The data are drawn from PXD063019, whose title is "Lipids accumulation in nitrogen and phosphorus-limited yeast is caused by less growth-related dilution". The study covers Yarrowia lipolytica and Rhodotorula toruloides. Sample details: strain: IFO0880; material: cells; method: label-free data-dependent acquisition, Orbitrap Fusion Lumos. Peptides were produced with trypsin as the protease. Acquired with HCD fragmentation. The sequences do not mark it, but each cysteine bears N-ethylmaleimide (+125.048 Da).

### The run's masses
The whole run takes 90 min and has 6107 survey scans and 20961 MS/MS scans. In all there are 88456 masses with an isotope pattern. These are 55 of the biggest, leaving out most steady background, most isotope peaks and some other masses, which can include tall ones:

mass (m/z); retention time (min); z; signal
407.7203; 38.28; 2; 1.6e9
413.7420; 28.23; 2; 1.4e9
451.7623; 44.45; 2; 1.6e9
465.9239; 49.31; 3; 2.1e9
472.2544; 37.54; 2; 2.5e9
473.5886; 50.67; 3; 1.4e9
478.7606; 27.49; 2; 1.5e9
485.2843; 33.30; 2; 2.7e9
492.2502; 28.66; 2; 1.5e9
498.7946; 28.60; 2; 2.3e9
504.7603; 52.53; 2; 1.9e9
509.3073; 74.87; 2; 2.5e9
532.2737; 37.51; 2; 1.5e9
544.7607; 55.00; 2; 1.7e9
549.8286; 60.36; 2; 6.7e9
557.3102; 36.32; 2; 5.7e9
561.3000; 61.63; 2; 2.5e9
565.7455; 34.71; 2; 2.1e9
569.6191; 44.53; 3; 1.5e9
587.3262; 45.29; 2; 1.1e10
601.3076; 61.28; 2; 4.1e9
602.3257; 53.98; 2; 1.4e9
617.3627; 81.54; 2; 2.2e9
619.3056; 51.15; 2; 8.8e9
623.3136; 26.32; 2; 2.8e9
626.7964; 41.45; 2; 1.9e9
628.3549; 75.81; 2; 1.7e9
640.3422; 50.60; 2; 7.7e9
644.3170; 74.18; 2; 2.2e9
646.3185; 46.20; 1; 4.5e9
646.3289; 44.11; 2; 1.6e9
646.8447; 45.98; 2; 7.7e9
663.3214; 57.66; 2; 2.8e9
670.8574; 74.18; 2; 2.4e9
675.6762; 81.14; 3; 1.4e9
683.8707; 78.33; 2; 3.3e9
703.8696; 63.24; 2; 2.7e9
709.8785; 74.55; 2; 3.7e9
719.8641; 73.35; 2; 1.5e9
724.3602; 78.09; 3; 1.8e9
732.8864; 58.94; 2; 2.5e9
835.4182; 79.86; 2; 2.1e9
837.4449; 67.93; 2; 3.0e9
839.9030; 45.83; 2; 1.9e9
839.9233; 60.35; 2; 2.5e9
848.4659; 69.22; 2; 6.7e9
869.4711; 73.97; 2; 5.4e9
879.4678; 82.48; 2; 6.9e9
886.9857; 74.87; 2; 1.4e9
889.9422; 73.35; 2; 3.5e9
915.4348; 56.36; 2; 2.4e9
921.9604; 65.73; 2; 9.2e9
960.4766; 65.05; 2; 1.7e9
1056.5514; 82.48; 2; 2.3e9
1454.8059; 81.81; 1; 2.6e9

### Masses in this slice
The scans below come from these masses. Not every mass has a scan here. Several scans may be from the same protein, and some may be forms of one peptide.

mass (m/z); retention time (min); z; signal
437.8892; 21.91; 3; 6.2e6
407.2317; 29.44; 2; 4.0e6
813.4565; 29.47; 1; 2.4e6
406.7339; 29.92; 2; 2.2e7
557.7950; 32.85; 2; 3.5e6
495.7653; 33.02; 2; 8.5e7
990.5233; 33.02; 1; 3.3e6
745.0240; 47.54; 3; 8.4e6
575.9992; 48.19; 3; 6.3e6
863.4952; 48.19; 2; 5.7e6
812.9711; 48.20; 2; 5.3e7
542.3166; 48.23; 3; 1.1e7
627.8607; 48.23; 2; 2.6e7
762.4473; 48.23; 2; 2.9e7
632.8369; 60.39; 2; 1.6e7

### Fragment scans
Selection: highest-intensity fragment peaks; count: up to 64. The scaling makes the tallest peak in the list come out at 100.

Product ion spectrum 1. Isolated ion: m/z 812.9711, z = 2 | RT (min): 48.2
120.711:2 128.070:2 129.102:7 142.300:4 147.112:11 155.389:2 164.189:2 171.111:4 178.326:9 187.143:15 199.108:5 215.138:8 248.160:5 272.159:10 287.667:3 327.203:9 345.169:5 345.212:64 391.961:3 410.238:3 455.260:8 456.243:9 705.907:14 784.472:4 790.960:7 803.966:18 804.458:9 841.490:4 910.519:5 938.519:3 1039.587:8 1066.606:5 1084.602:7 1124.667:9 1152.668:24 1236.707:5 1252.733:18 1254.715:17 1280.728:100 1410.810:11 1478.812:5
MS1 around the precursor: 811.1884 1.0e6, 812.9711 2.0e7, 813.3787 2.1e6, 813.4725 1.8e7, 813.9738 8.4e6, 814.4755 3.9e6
Peptide call: TLGVGISRPSAIQPTK [0.99]
Source protein: Isocitrate dehydrogenase [NAD] subunit 1, mitochondrial (Rt10032_c07g3058, A0A511KF91)
Fragment ions:
120.711 2 ?
128.070 2 ?
129.102 7 y1-H2O
142.300 4 ?
147.112 11 y1
155.389 2 ?
164.189 2 ?
171.111 4 int. LG
178.326 9 ?
187.143 15 a2
199.108 5 int. PT
215.138 8 b2
248.160 5 y2
272.159 10 b3
287.667 3 ?
327.203 9 y3-H2O
345.169 5 ?
345.212 64 y3
391.961 3 ?
410.238 3 b5-H2O
455.260 8 y4-H2O
456.243 9 y4-NH3
705.907 14 y14++
784.472 4 b8
790.960 7 ?
803.966 18 precursor-H2O++
804.458 9 precursor-NH3++
841.490 4 ?
910.519 5 ?
938.519 3 ?
1039.587 8 b11
1066.606 5 y10-H2O
1084.602 7 y10
1124.667 9 ?
1152.668 24 b12
1236.707 5 y12-H2O
1252.733 18 a13
1254.715 17 y12
1280.728 100 b13
1410.810 11 y14
1478.812 5 b15

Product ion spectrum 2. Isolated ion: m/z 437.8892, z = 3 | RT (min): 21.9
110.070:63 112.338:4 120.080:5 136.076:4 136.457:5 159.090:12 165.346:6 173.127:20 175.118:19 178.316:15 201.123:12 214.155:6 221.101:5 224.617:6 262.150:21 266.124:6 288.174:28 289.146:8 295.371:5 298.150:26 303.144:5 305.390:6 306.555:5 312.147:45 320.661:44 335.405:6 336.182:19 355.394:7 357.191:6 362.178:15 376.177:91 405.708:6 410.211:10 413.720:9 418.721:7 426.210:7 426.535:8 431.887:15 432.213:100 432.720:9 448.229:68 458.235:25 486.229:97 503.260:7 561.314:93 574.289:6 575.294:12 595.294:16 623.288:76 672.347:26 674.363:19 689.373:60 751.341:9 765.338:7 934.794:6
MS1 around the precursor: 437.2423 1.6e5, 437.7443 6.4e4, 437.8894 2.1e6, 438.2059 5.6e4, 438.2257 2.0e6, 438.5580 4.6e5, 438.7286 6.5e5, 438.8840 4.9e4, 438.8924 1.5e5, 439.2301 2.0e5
Peptide call: REAEHQIWSR [0.99]
Source protein: Mitochondrial protein (AAT19DRAFT_15148, A0A2T0A6D3)
Fragment ions:
110.070 63 imm H
112.338 4 ?
120.080 5 ?
136.076 4 ?
136.457 5 ?
159.090 12 imm W
165.346 6 ?
173.127 20 ?
175.118 19 y1
178.316 15 ?
201.123 12 ?
214.155 6 ?
221.101 5 ?
224.617 6 y3++
262.150 21 y2
266.124 6 int. HQ
288.174 28 ?
289.146 8 ?
295.371 5 ?
298.150 26 ?
303.144 5 b5-H2O++
305.390 6 ?
306.555 5 ?
312.147 45 b5++
320.661 44 ?
335.405 6 ?
336.182 19 y5-H2O++
355.394 7 ?
357.191 6 b3
362.178 15 ?
376.177 91 b6++
405.708 6 ?
410.211 10 ?
413.720 9 y6++
418.721 7 ?
426.210 7 ?
426.535 8 ?
431.887 15 precursor-H2O+++
432.213 100 precursor-NH3+++
432.720 9 b7++
448.229 68 y3
458.235 25 a4
486.229 97 b4
503.260 7 ?
561.314 93 y4
574.289 6 ?
575.294 12 ?
595.294 16 a5
623.288 76 b5
672.347 26 y5-NH3
674.363 19 ?
689.373 60 y5
751.341 9 b6
765.338 7 ?
934.794 6 ?

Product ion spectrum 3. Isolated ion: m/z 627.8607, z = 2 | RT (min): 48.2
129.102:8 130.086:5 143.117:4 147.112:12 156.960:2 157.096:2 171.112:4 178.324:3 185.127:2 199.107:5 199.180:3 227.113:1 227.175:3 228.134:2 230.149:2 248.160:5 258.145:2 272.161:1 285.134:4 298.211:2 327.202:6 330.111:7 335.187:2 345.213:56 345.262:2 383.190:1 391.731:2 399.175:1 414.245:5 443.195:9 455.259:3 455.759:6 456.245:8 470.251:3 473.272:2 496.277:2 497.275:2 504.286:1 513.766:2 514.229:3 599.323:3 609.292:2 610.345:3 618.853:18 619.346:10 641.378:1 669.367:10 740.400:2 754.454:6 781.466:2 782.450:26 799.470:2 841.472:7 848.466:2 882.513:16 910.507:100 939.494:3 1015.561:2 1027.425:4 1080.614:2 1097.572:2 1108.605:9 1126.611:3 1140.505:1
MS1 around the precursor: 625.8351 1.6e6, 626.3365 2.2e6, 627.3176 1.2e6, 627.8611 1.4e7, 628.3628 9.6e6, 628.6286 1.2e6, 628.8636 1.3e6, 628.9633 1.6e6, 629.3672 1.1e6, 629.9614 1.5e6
Compared with scan 1, this peptide measures about 370.22 Da lighter. The two peak together, so the shorter may have broken off the longer in the ion source. Shared peaks include scan 1's y1, y2 and y3. Shifted by that mass: that scan's b8 to 414.25 (b4 here), b11 to 669.37 (b7 here), b12 to 782.45 (b8 here), b13 to 910.51 (b9 here), b15 to 1108.61 (b11 here).
Peptide call: GISRPSAIQPTK [0.99]
Source protein: Isocitrate dehydrogenase [NAD] subunit 1, mitochondrial (Rt10032_c07g3058, A0A511KF91)
Fragment ions:
129.102 8 y1-H2O
130.086 5 y1-NH3
143.117 4 a2
147.112 12 y1
156.960 2 ?
157.096 2 ?
171.112 4 b2
178.324 3 ?
185.127 2 int. AI
199.107 5 int. PT
199.180 3 ?
227.113 1 ?
227.175 3 ?
228.134 2 ?
230.149 2 a3
248.160 5 y2
258.145 2 b3
272.161 1 int. SAI
285.134 4 ?
298.211 2 ?
327.202 6 y3-H2O
330.111 7 ?
335.187 2 b7++
345.213 56 y3
345.262 2 ?
383.190 1 ?
391.731 2 b8++
399.175 1 ?
414.245 5 b4
443.195 9 ?
455.259 3 y4-H2O
455.759 6 b9++
456.245 8 y4-NH3
470.251 3 ?
473.272 2 y4
496.277 2 ?
497.275 2 ?
504.286 1 b10++
513.766 2 ?
514.229 3 ?
599.323 3 ?
609.292 2 ?
610.345 3 ?
618.853 18 precursor-H2O++
619.346 10 precursor-NH3++
641.378 1 ?
669.367 10 b7
740.400 2 ?
754.454 6 a8
781.466 2 ?
782.450 26 b8
799.470 2 ?
841.472 7 y8
848.466 2 ?
882.513 16 a9
910.507 100 b9
939.494 3 ?
1015.561 2 ?
1027.425 4 ?
1080.614 2 a11
1097.572 2 ?
1108.605 9 b11
1126.611 3 ?
1140.505 1 ?

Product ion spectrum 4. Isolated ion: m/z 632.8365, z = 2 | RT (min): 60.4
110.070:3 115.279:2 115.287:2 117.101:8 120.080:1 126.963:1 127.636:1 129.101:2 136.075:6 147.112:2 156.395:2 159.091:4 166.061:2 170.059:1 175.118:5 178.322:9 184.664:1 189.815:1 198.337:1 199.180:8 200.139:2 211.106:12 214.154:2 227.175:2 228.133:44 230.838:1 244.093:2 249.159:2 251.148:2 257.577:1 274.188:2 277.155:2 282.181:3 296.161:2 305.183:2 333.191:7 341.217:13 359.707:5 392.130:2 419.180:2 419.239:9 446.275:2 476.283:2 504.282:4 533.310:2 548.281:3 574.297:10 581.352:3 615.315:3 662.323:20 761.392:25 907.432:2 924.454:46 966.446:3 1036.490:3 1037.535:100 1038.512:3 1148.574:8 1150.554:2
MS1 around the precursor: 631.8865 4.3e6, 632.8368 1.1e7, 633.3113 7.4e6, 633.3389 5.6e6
Peptide call: VQLYVNEPFR [0.99]
Source protein: Isocitrate dehydrogenase [NAD] subunit 1, mitochondrial (Rt10032_c07g3058, A0A511KF91)
Fragment ions:
110.070 3 ?
115.279 2 ?
115.287 2 ?
117.101 8 ?
120.080 1 imm F
126.963 1 ?
127.636 1 ?
129.101 2 ?
136.075 6 imm Y
147.112 2 ?
156.395 2 ?
159.091 4 ?
166.061 2 ?
170.059 1 ?
175.118 5 y1
178.322 9 ?
184.664 1 ?
189.815 1 ?
198.337 1 ?
199.180 8 ?
200.139 2 a2
211.106 12 b2-NH3
214.154 2 ?
227.175 2 ?
228.133 44 b2
230.838 1 ?
244.093 2 int. NE
249.159 2 int. LY-CO
251.148 2 ?
257.577 1 ?
274.188 2 ?
277.155 2 int. LY
282.181 3 ?
296.161 2 ?
305.183 2 ?
333.191 7 ?
341.217 13 b3
359.707 5 ?
392.130 2 ?
419.180 2 ?
419.239 9 y3
446.275 2 ?
476.283 2 a4
504.282 4 b4
533.310 2 ?
548.281 3 y4
574.297 10 y9-H2O++
581.352 3 ?
615.315 3 ?
662.323 20 y5
761.392 25 y6
907.432 2 y7-NH3
924.454 46 y7
966.446 3 ?
1036.490 3 ?
1037.535 100 y8
1038.512 3 ?
1148.574 8 y9-NH3
1150.554 2 ?

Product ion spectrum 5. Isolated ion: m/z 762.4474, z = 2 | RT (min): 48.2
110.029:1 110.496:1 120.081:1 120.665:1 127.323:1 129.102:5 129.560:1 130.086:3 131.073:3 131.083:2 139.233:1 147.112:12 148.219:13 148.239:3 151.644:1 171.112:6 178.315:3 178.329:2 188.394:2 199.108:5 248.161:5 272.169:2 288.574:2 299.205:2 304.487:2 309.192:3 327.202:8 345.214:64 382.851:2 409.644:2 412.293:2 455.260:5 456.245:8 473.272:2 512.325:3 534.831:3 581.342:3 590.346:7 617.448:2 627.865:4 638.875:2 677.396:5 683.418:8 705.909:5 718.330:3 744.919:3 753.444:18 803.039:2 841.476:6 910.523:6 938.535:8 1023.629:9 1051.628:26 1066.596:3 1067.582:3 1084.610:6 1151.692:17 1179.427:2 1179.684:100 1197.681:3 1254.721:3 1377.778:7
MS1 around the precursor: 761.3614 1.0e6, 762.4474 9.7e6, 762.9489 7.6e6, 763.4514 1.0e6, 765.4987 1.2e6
Relative to scan 1, the neutral mass is about 101.05 Da lighter. The two peak together, so the shorter may have broken off the longer in the ion source. The peaks in common include that scan's y1, y2, y3, y10, y12 and y14++. Shifted by that mass: that scan's b3 to 171.11 (b2 here), b8 to 683.42 (b7 here), b11 to 938.54 (b10 here), b12 to 1051.63 (b11 here), b13 to 1179.68 (b12 here).
Peptide call: LGVGISRPSAIQPTK [0.99]
Source protein: Isocitrate dehydrogenase [NAD] subunit 1, mitochondrial (Rt10032_c07g3058, A0A511KF91)
Fragment ions:
110.029 1 ?
110.496 1 ?
120.081 1 ?
120.665 1 ?
127.323 1 ?
129.102 5 y1-H2O
129.560 1 ?
130.086 3 y1-NH3
131.073 3 ?
131.083 2 ?
139.233 1 ?
147.112 12 y1
148.219 13 ?
148.239 3 ?
151.644 1 ?
171.112 6 b2
178.315 3 ?
178.329 2 ?
188.394 2 ?
199.108 5 int. PT
248.161 5 y2
272.169 2 ?
288.574 2 ?
299.205 2 a4
304.487 2 ?
309.192 3 b4-H2O
327.202 8 b4
345.214 64 y3
382.851 2 ?
409.644 2 ?
412.293 2 ?
455.260 5 y4-H2O
456.245 8 y4-NH3
473.272 2 y4
512.325 3 ?
534.831 3 ?
581.342 3 b12-H2O++
590.346 7 b12++
617.448 2 ?
627.865 4 y12++
638.875 2 b13++
677.396 5 y13++
683.418 8 b7
705.909 5 y14++
718.330 3 ?
744.919 3 ?
753.444 18 precursor-H2O++
803.039 2 ?
841.476 6 y8
910.523 6 ?
938.535 8 b10
1023.629 9 a11
1051.628 26 b11
1066.596 3 y10-H2O
1067.582 3 y10-NH3
1084.610 6 y10
1151.692 17 a12
1179.427 2 ?
1179.684 100 b12
1197.681 3 y11
1254.721 3 y12
1377.778 7 b14

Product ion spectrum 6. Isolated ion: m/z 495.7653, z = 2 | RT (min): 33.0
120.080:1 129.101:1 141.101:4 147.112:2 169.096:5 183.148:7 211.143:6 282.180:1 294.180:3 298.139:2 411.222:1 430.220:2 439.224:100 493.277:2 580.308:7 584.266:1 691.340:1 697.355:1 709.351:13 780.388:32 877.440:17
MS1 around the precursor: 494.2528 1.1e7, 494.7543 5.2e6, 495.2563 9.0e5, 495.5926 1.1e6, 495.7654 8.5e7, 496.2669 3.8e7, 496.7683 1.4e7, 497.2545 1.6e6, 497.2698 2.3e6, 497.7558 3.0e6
Peptide call: LPAESAQFK [0.99]
Source protein: NAD(P)-binding protein (AAT19DRAFT_15698, A0A2T0A4L0)
Fragment ions:
120.080 1 imm F
129.101 1 y1-H2O
141.101 4 int. PA-CO
147.112 2 y1
169.096 5 int. PA
183.148 7 a2
211.143 6 b2
282.180 1 b3
294.180 3 y2
298.139 2 int. PAE
411.222 1 b4
430.220 2 y8-H2O++
439.224 100 y8++
493.277 2 y4
580.308 7 y5
584.266 1 int. PAESAQ
691.340 1 y6-H2O
697.355 1 b7
709.351 13 y6
780.388 32 y7
877.440 17 y8

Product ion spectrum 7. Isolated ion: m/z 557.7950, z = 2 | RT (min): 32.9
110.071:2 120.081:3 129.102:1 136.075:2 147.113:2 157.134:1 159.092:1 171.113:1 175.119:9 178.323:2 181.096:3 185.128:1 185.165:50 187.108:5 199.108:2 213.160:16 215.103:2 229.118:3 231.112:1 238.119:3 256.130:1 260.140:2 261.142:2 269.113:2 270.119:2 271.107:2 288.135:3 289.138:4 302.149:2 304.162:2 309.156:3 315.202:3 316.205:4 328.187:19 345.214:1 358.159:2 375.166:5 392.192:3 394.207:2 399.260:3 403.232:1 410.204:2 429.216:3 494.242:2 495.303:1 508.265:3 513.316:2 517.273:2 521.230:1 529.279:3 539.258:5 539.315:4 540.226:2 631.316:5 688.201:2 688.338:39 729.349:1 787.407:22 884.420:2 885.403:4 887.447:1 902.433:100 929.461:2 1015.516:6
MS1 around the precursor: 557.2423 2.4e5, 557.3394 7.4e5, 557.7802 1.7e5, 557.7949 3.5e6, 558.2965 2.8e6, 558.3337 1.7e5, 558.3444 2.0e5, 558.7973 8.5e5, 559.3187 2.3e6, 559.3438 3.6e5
Peptide call: VIDVGNNVER [0.99]
Source protein: NAD(P)-binding protein (AAT19DRAFT_15698, A0A2T0A4L0)
Fragment ions:
110.071 2 ?
120.081 3 ?
129.102 1 ?
136.075 2 ?
147.113 2 ?
157.134 1 ?
159.092 1 ?
171.113 1 ?
175.119 9 y1
178.323 2 ?
181.096 3 ?
185.128 1 ?
185.165 50 a2
187.108 5 int. DV-CO
199.108 2 ?
213.160 16 b2
215.103 2 int. DV
229.118 3 int. ID
231.112 1 ?
238.119 3 ?
256.130 1 ?
260.140 2 ?
261.142 2 ?
269.113 2 ?
270.119 2 ?
271.107 2 ?
288.135 3 ?
289.138 4 ?
302.149 2 ?
304.162 2 y2
309.156 3 ?
315.202 3 ?
316.205 4 ?
328.187 19 b3
345.214 1 ?
358.159 2 ?
375.166 5 ?
392.192 3 ?
394.207 2 y7++
399.260 3 ?
403.232 1 y3
410.204 2 ?
429.216 3 ?
494.242 2 ?
495.303 1 ?
508.265 3 y9++
513.316 2 ?
517.273 2 y4
521.230 1 ?
529.279 3 ?
539.258 5 ?
539.315 4 ?
540.226 2 ?
631.316 5 y5
688.201 2 ?
688.338 39 y6
729.349 1 ?
787.407 22 y7
884.420 2 y8-H2O
885.403 4 y8-NH3
887.447 1 ?
902.433 100 y8
929.461 2 ?
1015.516 6 y9

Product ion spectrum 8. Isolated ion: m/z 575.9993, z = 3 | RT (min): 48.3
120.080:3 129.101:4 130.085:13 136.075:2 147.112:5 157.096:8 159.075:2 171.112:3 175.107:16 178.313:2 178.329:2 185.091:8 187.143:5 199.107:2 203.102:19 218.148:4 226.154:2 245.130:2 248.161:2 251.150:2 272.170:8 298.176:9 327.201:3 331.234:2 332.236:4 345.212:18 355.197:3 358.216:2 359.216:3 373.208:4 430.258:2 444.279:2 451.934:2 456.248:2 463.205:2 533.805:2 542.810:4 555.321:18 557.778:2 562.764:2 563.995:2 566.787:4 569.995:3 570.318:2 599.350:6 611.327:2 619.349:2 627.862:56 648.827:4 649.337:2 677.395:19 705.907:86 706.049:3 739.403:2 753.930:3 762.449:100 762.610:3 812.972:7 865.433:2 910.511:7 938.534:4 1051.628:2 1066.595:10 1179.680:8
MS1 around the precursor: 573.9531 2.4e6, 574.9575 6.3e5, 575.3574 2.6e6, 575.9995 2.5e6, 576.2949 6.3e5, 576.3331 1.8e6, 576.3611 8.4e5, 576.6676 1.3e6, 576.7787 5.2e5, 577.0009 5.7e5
Compared with scan 1, the neutral mass is about 101.05 Da heavier. The two peak together, so the shorter may have broken off the longer in the ion source. The peaks in common include scan 1's y1, y2, y3 and y14++. Shifted by that mass: scan 1's b3 to 373.21 (b4 here).
Peptide call: TTLGVGISRPSAIQPTK [0.99]
Source protein: Isocitrate dehydrogenase [NAD] subunit 1, mitochondrial (Rt10032_c07g3058, A0A511KF91)
Fragment ions:
120.080 3 ?
129.101 4 y1-H2O
130.085 13 y1-NH3
136.075 2 ?
147.112 5 y1
157.096 8 int. GV
159.075 2 int. SA
171.112 3 int. LG
175.107 16 a2
178.313 2 ?
178.329 2 ?
185.091 8 b2-H2O
187.143 5 ?
199.107 2 int. PT
203.102 19 b2
218.148 4 ?
226.154 2 ?
245.130 2 ?
248.161 2 y2
251.150 2 ?
272.170 8 ?
298.176 9 b3-H2O
327.201 3 y3-H2O
331.234 2 ?
332.236 4 ?
345.212 18 y3
355.197 3 b4-H2O
358.216 2 ?
359.216 3 ?
373.208 4 b4
430.258 2 ?
444.279 2 ?
451.934 2 ?
456.248 2 y4-NH3
463.205 2 ?
533.805 2 y10-H2O++
542.810 4 y10++
555.321 18 ?
557.778 2 ?
562.764 2 ?
563.995 2 ?
566.787 4 ?
569.995 3 precursor-H2O+++
570.318 2 precursor-NH3+++
599.350 6 y11++
611.327 2 ?
619.349 2 y12-NH3++
627.862 56 y12++
648.827 4 ?
649.337 2 ?
677.395 19 y13++
705.907 86 y14++
706.049 3 ?
739.403 2 ?
753.930 3 y15-NH3++
762.449 100 y15++
762.610 3 ?
812.972 7 y16++
865.433 2 ?
910.511 7 ?
938.534 4 ?
1051.628 2 ?
1066.595 10 y10-H2O
1179.680 8 y11-H2O

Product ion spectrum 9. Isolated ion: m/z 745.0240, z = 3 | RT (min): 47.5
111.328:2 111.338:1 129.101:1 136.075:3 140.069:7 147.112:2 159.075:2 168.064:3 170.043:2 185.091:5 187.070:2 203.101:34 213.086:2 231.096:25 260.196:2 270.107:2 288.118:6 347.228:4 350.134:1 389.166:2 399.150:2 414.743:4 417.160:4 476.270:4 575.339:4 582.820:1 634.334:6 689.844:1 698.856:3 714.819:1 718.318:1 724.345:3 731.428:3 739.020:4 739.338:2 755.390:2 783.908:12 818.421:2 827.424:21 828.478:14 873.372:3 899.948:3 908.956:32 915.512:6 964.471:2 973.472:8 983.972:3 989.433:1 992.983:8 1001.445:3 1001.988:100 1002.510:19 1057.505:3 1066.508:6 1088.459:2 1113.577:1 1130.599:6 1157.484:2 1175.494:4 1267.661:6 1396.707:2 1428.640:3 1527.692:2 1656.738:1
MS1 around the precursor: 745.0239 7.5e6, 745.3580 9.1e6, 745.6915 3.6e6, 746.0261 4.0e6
Peptide call: TEGEYSGLEHQSSPGVVESLK [0.99]
Source protein: Isocitrate dehydrogenase [NAD] subunit 1, mitochondrial (Rt10032_c07g3058, A0A511KF91)
Fragment ions:
111.328 2 ?
111.338 1 ?
129.101 1 y1-H2O
136.075 3 imm Y
140.069 7 ?
147.112 2 y1
159.075 2 int. EG-CO
168.064 3 ?
170.043 2 ?
185.091 5 int. SP
187.070 2 int. EG
203.101 34 a2
213.086 2 b2-H2O
231.096 25 b2
260.196 2 y2
270.107 2 b3-H2O
288.118 6 b3
347.228 4 y3
350.134 1 int. GEY
389.166 2 a4
399.150 2 b4-H2O
414.743 4 y8++
417.160 4 b4
476.270 4 y4
575.339 4 y5
582.820 1 ?
634.334 6 y12++
689.844 1 y13-H2O++
698.856 3 y13++
714.819 1 ?
718.318 1 ?
724.345 3 ?
731.428 3 y7
739.020 4 precursor-H2O+++
739.338 2 ?
755.390 2 y14++
783.908 12 y15++
818.421 2 y16-H2O++
827.424 21 y16++
828.478 14 y8
873.372 3 ?
899.948 3 y17-H2O++
908.956 32 y17++
915.512 6 y9
964.471 2 y18-H2O++
973.472 8 y18++
983.972 3 ?
989.433 1 ?
992.983 8 y19-H2O++
1001.445 3 ?
1001.988 100 y19++
1002.510 19 ?
1057.505 3 y20-H2O++
1066.508 6 y20++
1088.459 2 ?
1113.577 1 y11-NH3
1130.599 6 y11
1157.484 2 ?
1175.494 4 ?
1267.661 6 y12
1396.707 2 y13
1428.640 3 ?
1527.692 2 ?
1656.738 1 ?

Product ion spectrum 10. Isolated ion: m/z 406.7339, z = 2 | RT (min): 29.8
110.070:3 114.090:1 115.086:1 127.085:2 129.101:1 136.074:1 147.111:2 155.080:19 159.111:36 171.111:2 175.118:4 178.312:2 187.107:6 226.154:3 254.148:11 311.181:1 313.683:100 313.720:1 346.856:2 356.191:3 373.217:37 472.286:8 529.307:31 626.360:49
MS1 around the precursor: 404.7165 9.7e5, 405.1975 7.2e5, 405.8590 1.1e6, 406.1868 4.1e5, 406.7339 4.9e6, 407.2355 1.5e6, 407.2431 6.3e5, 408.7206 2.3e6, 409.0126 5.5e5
Peptide call: SVPGVPTR [0.99]
Source protein: Isocitrate dehydrogenase [NAD] subunit 1, mitochondrial (Rt10032_c07g3058, A0A511KF91)
Fragment ions:
110.070 3 ?
114.090 1 ?
115.086 1 ?
127.085 2 int. PG-CO
129.101 1 ?
136.074 1 ?
147.111 2 ?
155.080 19 int. PG
159.111 36 a2
171.111 2 ?
175.118 4 y1
178.312 2 ?
187.107 6 b2
226.154 3 ?
254.148 11 int. VPG
311.181 1 ?
313.683 100 y6++
313.720 1 ?
346.856 2 ?
356.191 3 y3-NH3
373.217 37 y3
472.286 8 y4
529.307 31 y5
626.360 49 y6

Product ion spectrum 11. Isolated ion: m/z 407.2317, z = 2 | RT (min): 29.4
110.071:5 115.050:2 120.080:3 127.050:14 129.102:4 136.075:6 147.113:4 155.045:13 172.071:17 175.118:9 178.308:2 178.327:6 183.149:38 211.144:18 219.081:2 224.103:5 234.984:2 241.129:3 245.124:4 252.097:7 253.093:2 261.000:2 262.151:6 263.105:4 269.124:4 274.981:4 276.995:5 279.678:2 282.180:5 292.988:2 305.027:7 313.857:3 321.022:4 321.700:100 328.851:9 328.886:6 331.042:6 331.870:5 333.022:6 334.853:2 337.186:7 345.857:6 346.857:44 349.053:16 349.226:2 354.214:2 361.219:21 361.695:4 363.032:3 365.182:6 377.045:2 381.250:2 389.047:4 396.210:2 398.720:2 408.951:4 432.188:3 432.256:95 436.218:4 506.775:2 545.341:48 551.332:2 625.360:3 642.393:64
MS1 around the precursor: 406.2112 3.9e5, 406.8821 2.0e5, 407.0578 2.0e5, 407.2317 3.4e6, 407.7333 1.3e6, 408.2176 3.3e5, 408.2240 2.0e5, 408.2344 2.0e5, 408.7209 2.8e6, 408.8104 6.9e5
Peptide call: GNPLAVSR [0.99]
Source protein: Mitochondrial protein (AAT19DRAFT_15148, A0A2T0A6D3)
Fragment ions:
110.071 5 ?
115.050 2 ?
120.080 3 ?
127.050 14 ?
129.102 4 ?
136.075 6 ?
147.113 4 ?
155.045 13 b2-NH3
172.071 17 b2
175.118 9 y1
178.308 2 ?
178.327 6 ?
183.149 38 int. PL-CO
211.144 18 int. PL
219.081 2 ?
224.103 5 ?
234.984 2 ?
241.129 3 a3
245.124 4 y2-NH3
252.097 7 b3-NH3
253.093 2 ?
261.000 2 ?
262.151 6 y2
263.105 4 ?
269.124 4 b3
274.981 4 ?
276.995 5 ?
279.678 2 ?
282.180 5 int. PLA
292.988 2 ?
305.027 7 ?
313.857 3 ?
321.022 4 ?
321.700 100 y6++
328.851 9 ?
328.886 6 ?
331.042 6 ?
331.870 5 ?
333.022 6 ?
334.853 2 ?
337.186 7 ?
345.857 6 ?
346.857 44 ?
349.053 16 ?
349.226 2 ?
354.214 2 ?
361.219 21 y3
361.695 4 ?
363.032 3 ?
365.182 6 b4-NH3
377.045 2 ?
381.250 2 int. PLAV
389.047 4 ?
396.210 2 ?
398.720 2 precursor-NH3++
408.951 4 ?
432.188 3 ?
432.256 95 y4
436.218 4 b5-NH3
506.775 2 ?
545.341 48 y5
551.332 2 ?
625.360 3 y6-NH3
642.393 64 y6

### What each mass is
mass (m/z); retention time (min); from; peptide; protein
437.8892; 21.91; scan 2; REAEHQIWSR; Mitochondrial protein (A0A2T0A6D3)
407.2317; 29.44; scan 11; GNPLAVSR; Mitochondrial protein (A0A2T0A6D3)
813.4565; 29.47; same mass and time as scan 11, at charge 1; GNPLAVSR; Mitochondrial protein (A0A2T0A6D3)
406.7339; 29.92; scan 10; SVPGVPTR; Isocitrate dehydrogenase [NAD] subunit 1, mitochondrial (A0A511KF91)
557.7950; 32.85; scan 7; VIDVGNNVER; NAD(P)-binding protein (A0A2T0A4L0)
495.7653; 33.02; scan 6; LPAESAQFK; NAD(P)-binding protein (A0A2T0A4L0)
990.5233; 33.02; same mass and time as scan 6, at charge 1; LPAESAQFK; NAD(P)-binding protein (A0A2T0A4L0)
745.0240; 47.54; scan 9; TEGEYSGLEHQSSPGVVESLK; Isocitrate dehydrogenase [NAD] subunit 1, mitochondrial (A0A511KF91)
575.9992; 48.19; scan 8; TTLGVGISRPSAIQPTK; Isocitrate dehydrogenase [NAD] subunit 1, mitochondrial (A0A511KF91)
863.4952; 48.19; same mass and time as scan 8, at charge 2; TTLGVGISRPSAIQPTK; Isocitrate dehydrogenase [NAD] subunit 1, mitochondrial (A0A511KF91)
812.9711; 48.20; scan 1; TLGVGISRPSAIQPTK; Isocitrate dehydrogenase [NAD] subunit 1, mitochondrial (A0A511KF91)
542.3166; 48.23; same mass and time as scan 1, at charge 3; TLGVGISRPSAIQPTK; Isocitrate dehydrogenase [NAD] subunit 1, mitochondrial (A0A511KF91)
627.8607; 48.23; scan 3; GISRPSAIQPTK; Isocitrate dehydrogenase [NAD] subunit 1, mitochondrial (A0A511KF91)
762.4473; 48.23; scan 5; LGVGISRPSAIQPTK; Isocitrate dehydrogenase [NAD] subunit 1, mitochondrial (A0A511KF91)
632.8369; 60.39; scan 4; VQLYVNEPFR; Isocitrate dehydrogenase [NAD] subunit 1, mitochondrial (A0A511KF91)

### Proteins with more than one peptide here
- Scans 1, 3, 4, 5, 8, 9 and 10: 7 peptides of Isocitrate dehydrogenase [NAD] subunit 1, mitochondrial (Rt10032_c07g3058, A0A511KF91). These scans cover residues 20-36, 137-144, 157-177 and 1506-1515 of its 1662 residues.
- Scans 2 and 11: 2 peptides of Mitochondrial protein (AAT19DRAFT_15148, A0A2T0A6D3). These scans cover residues 110-117 and 173-182 of its 309 residues.
- Scans 6 and 7: 2 peptides of NAD(P)-binding protein (AAT19DRAFT_15698, A0A2T0A4L0). These scans cover residues 47-55 and 171-180 of its 347 residues.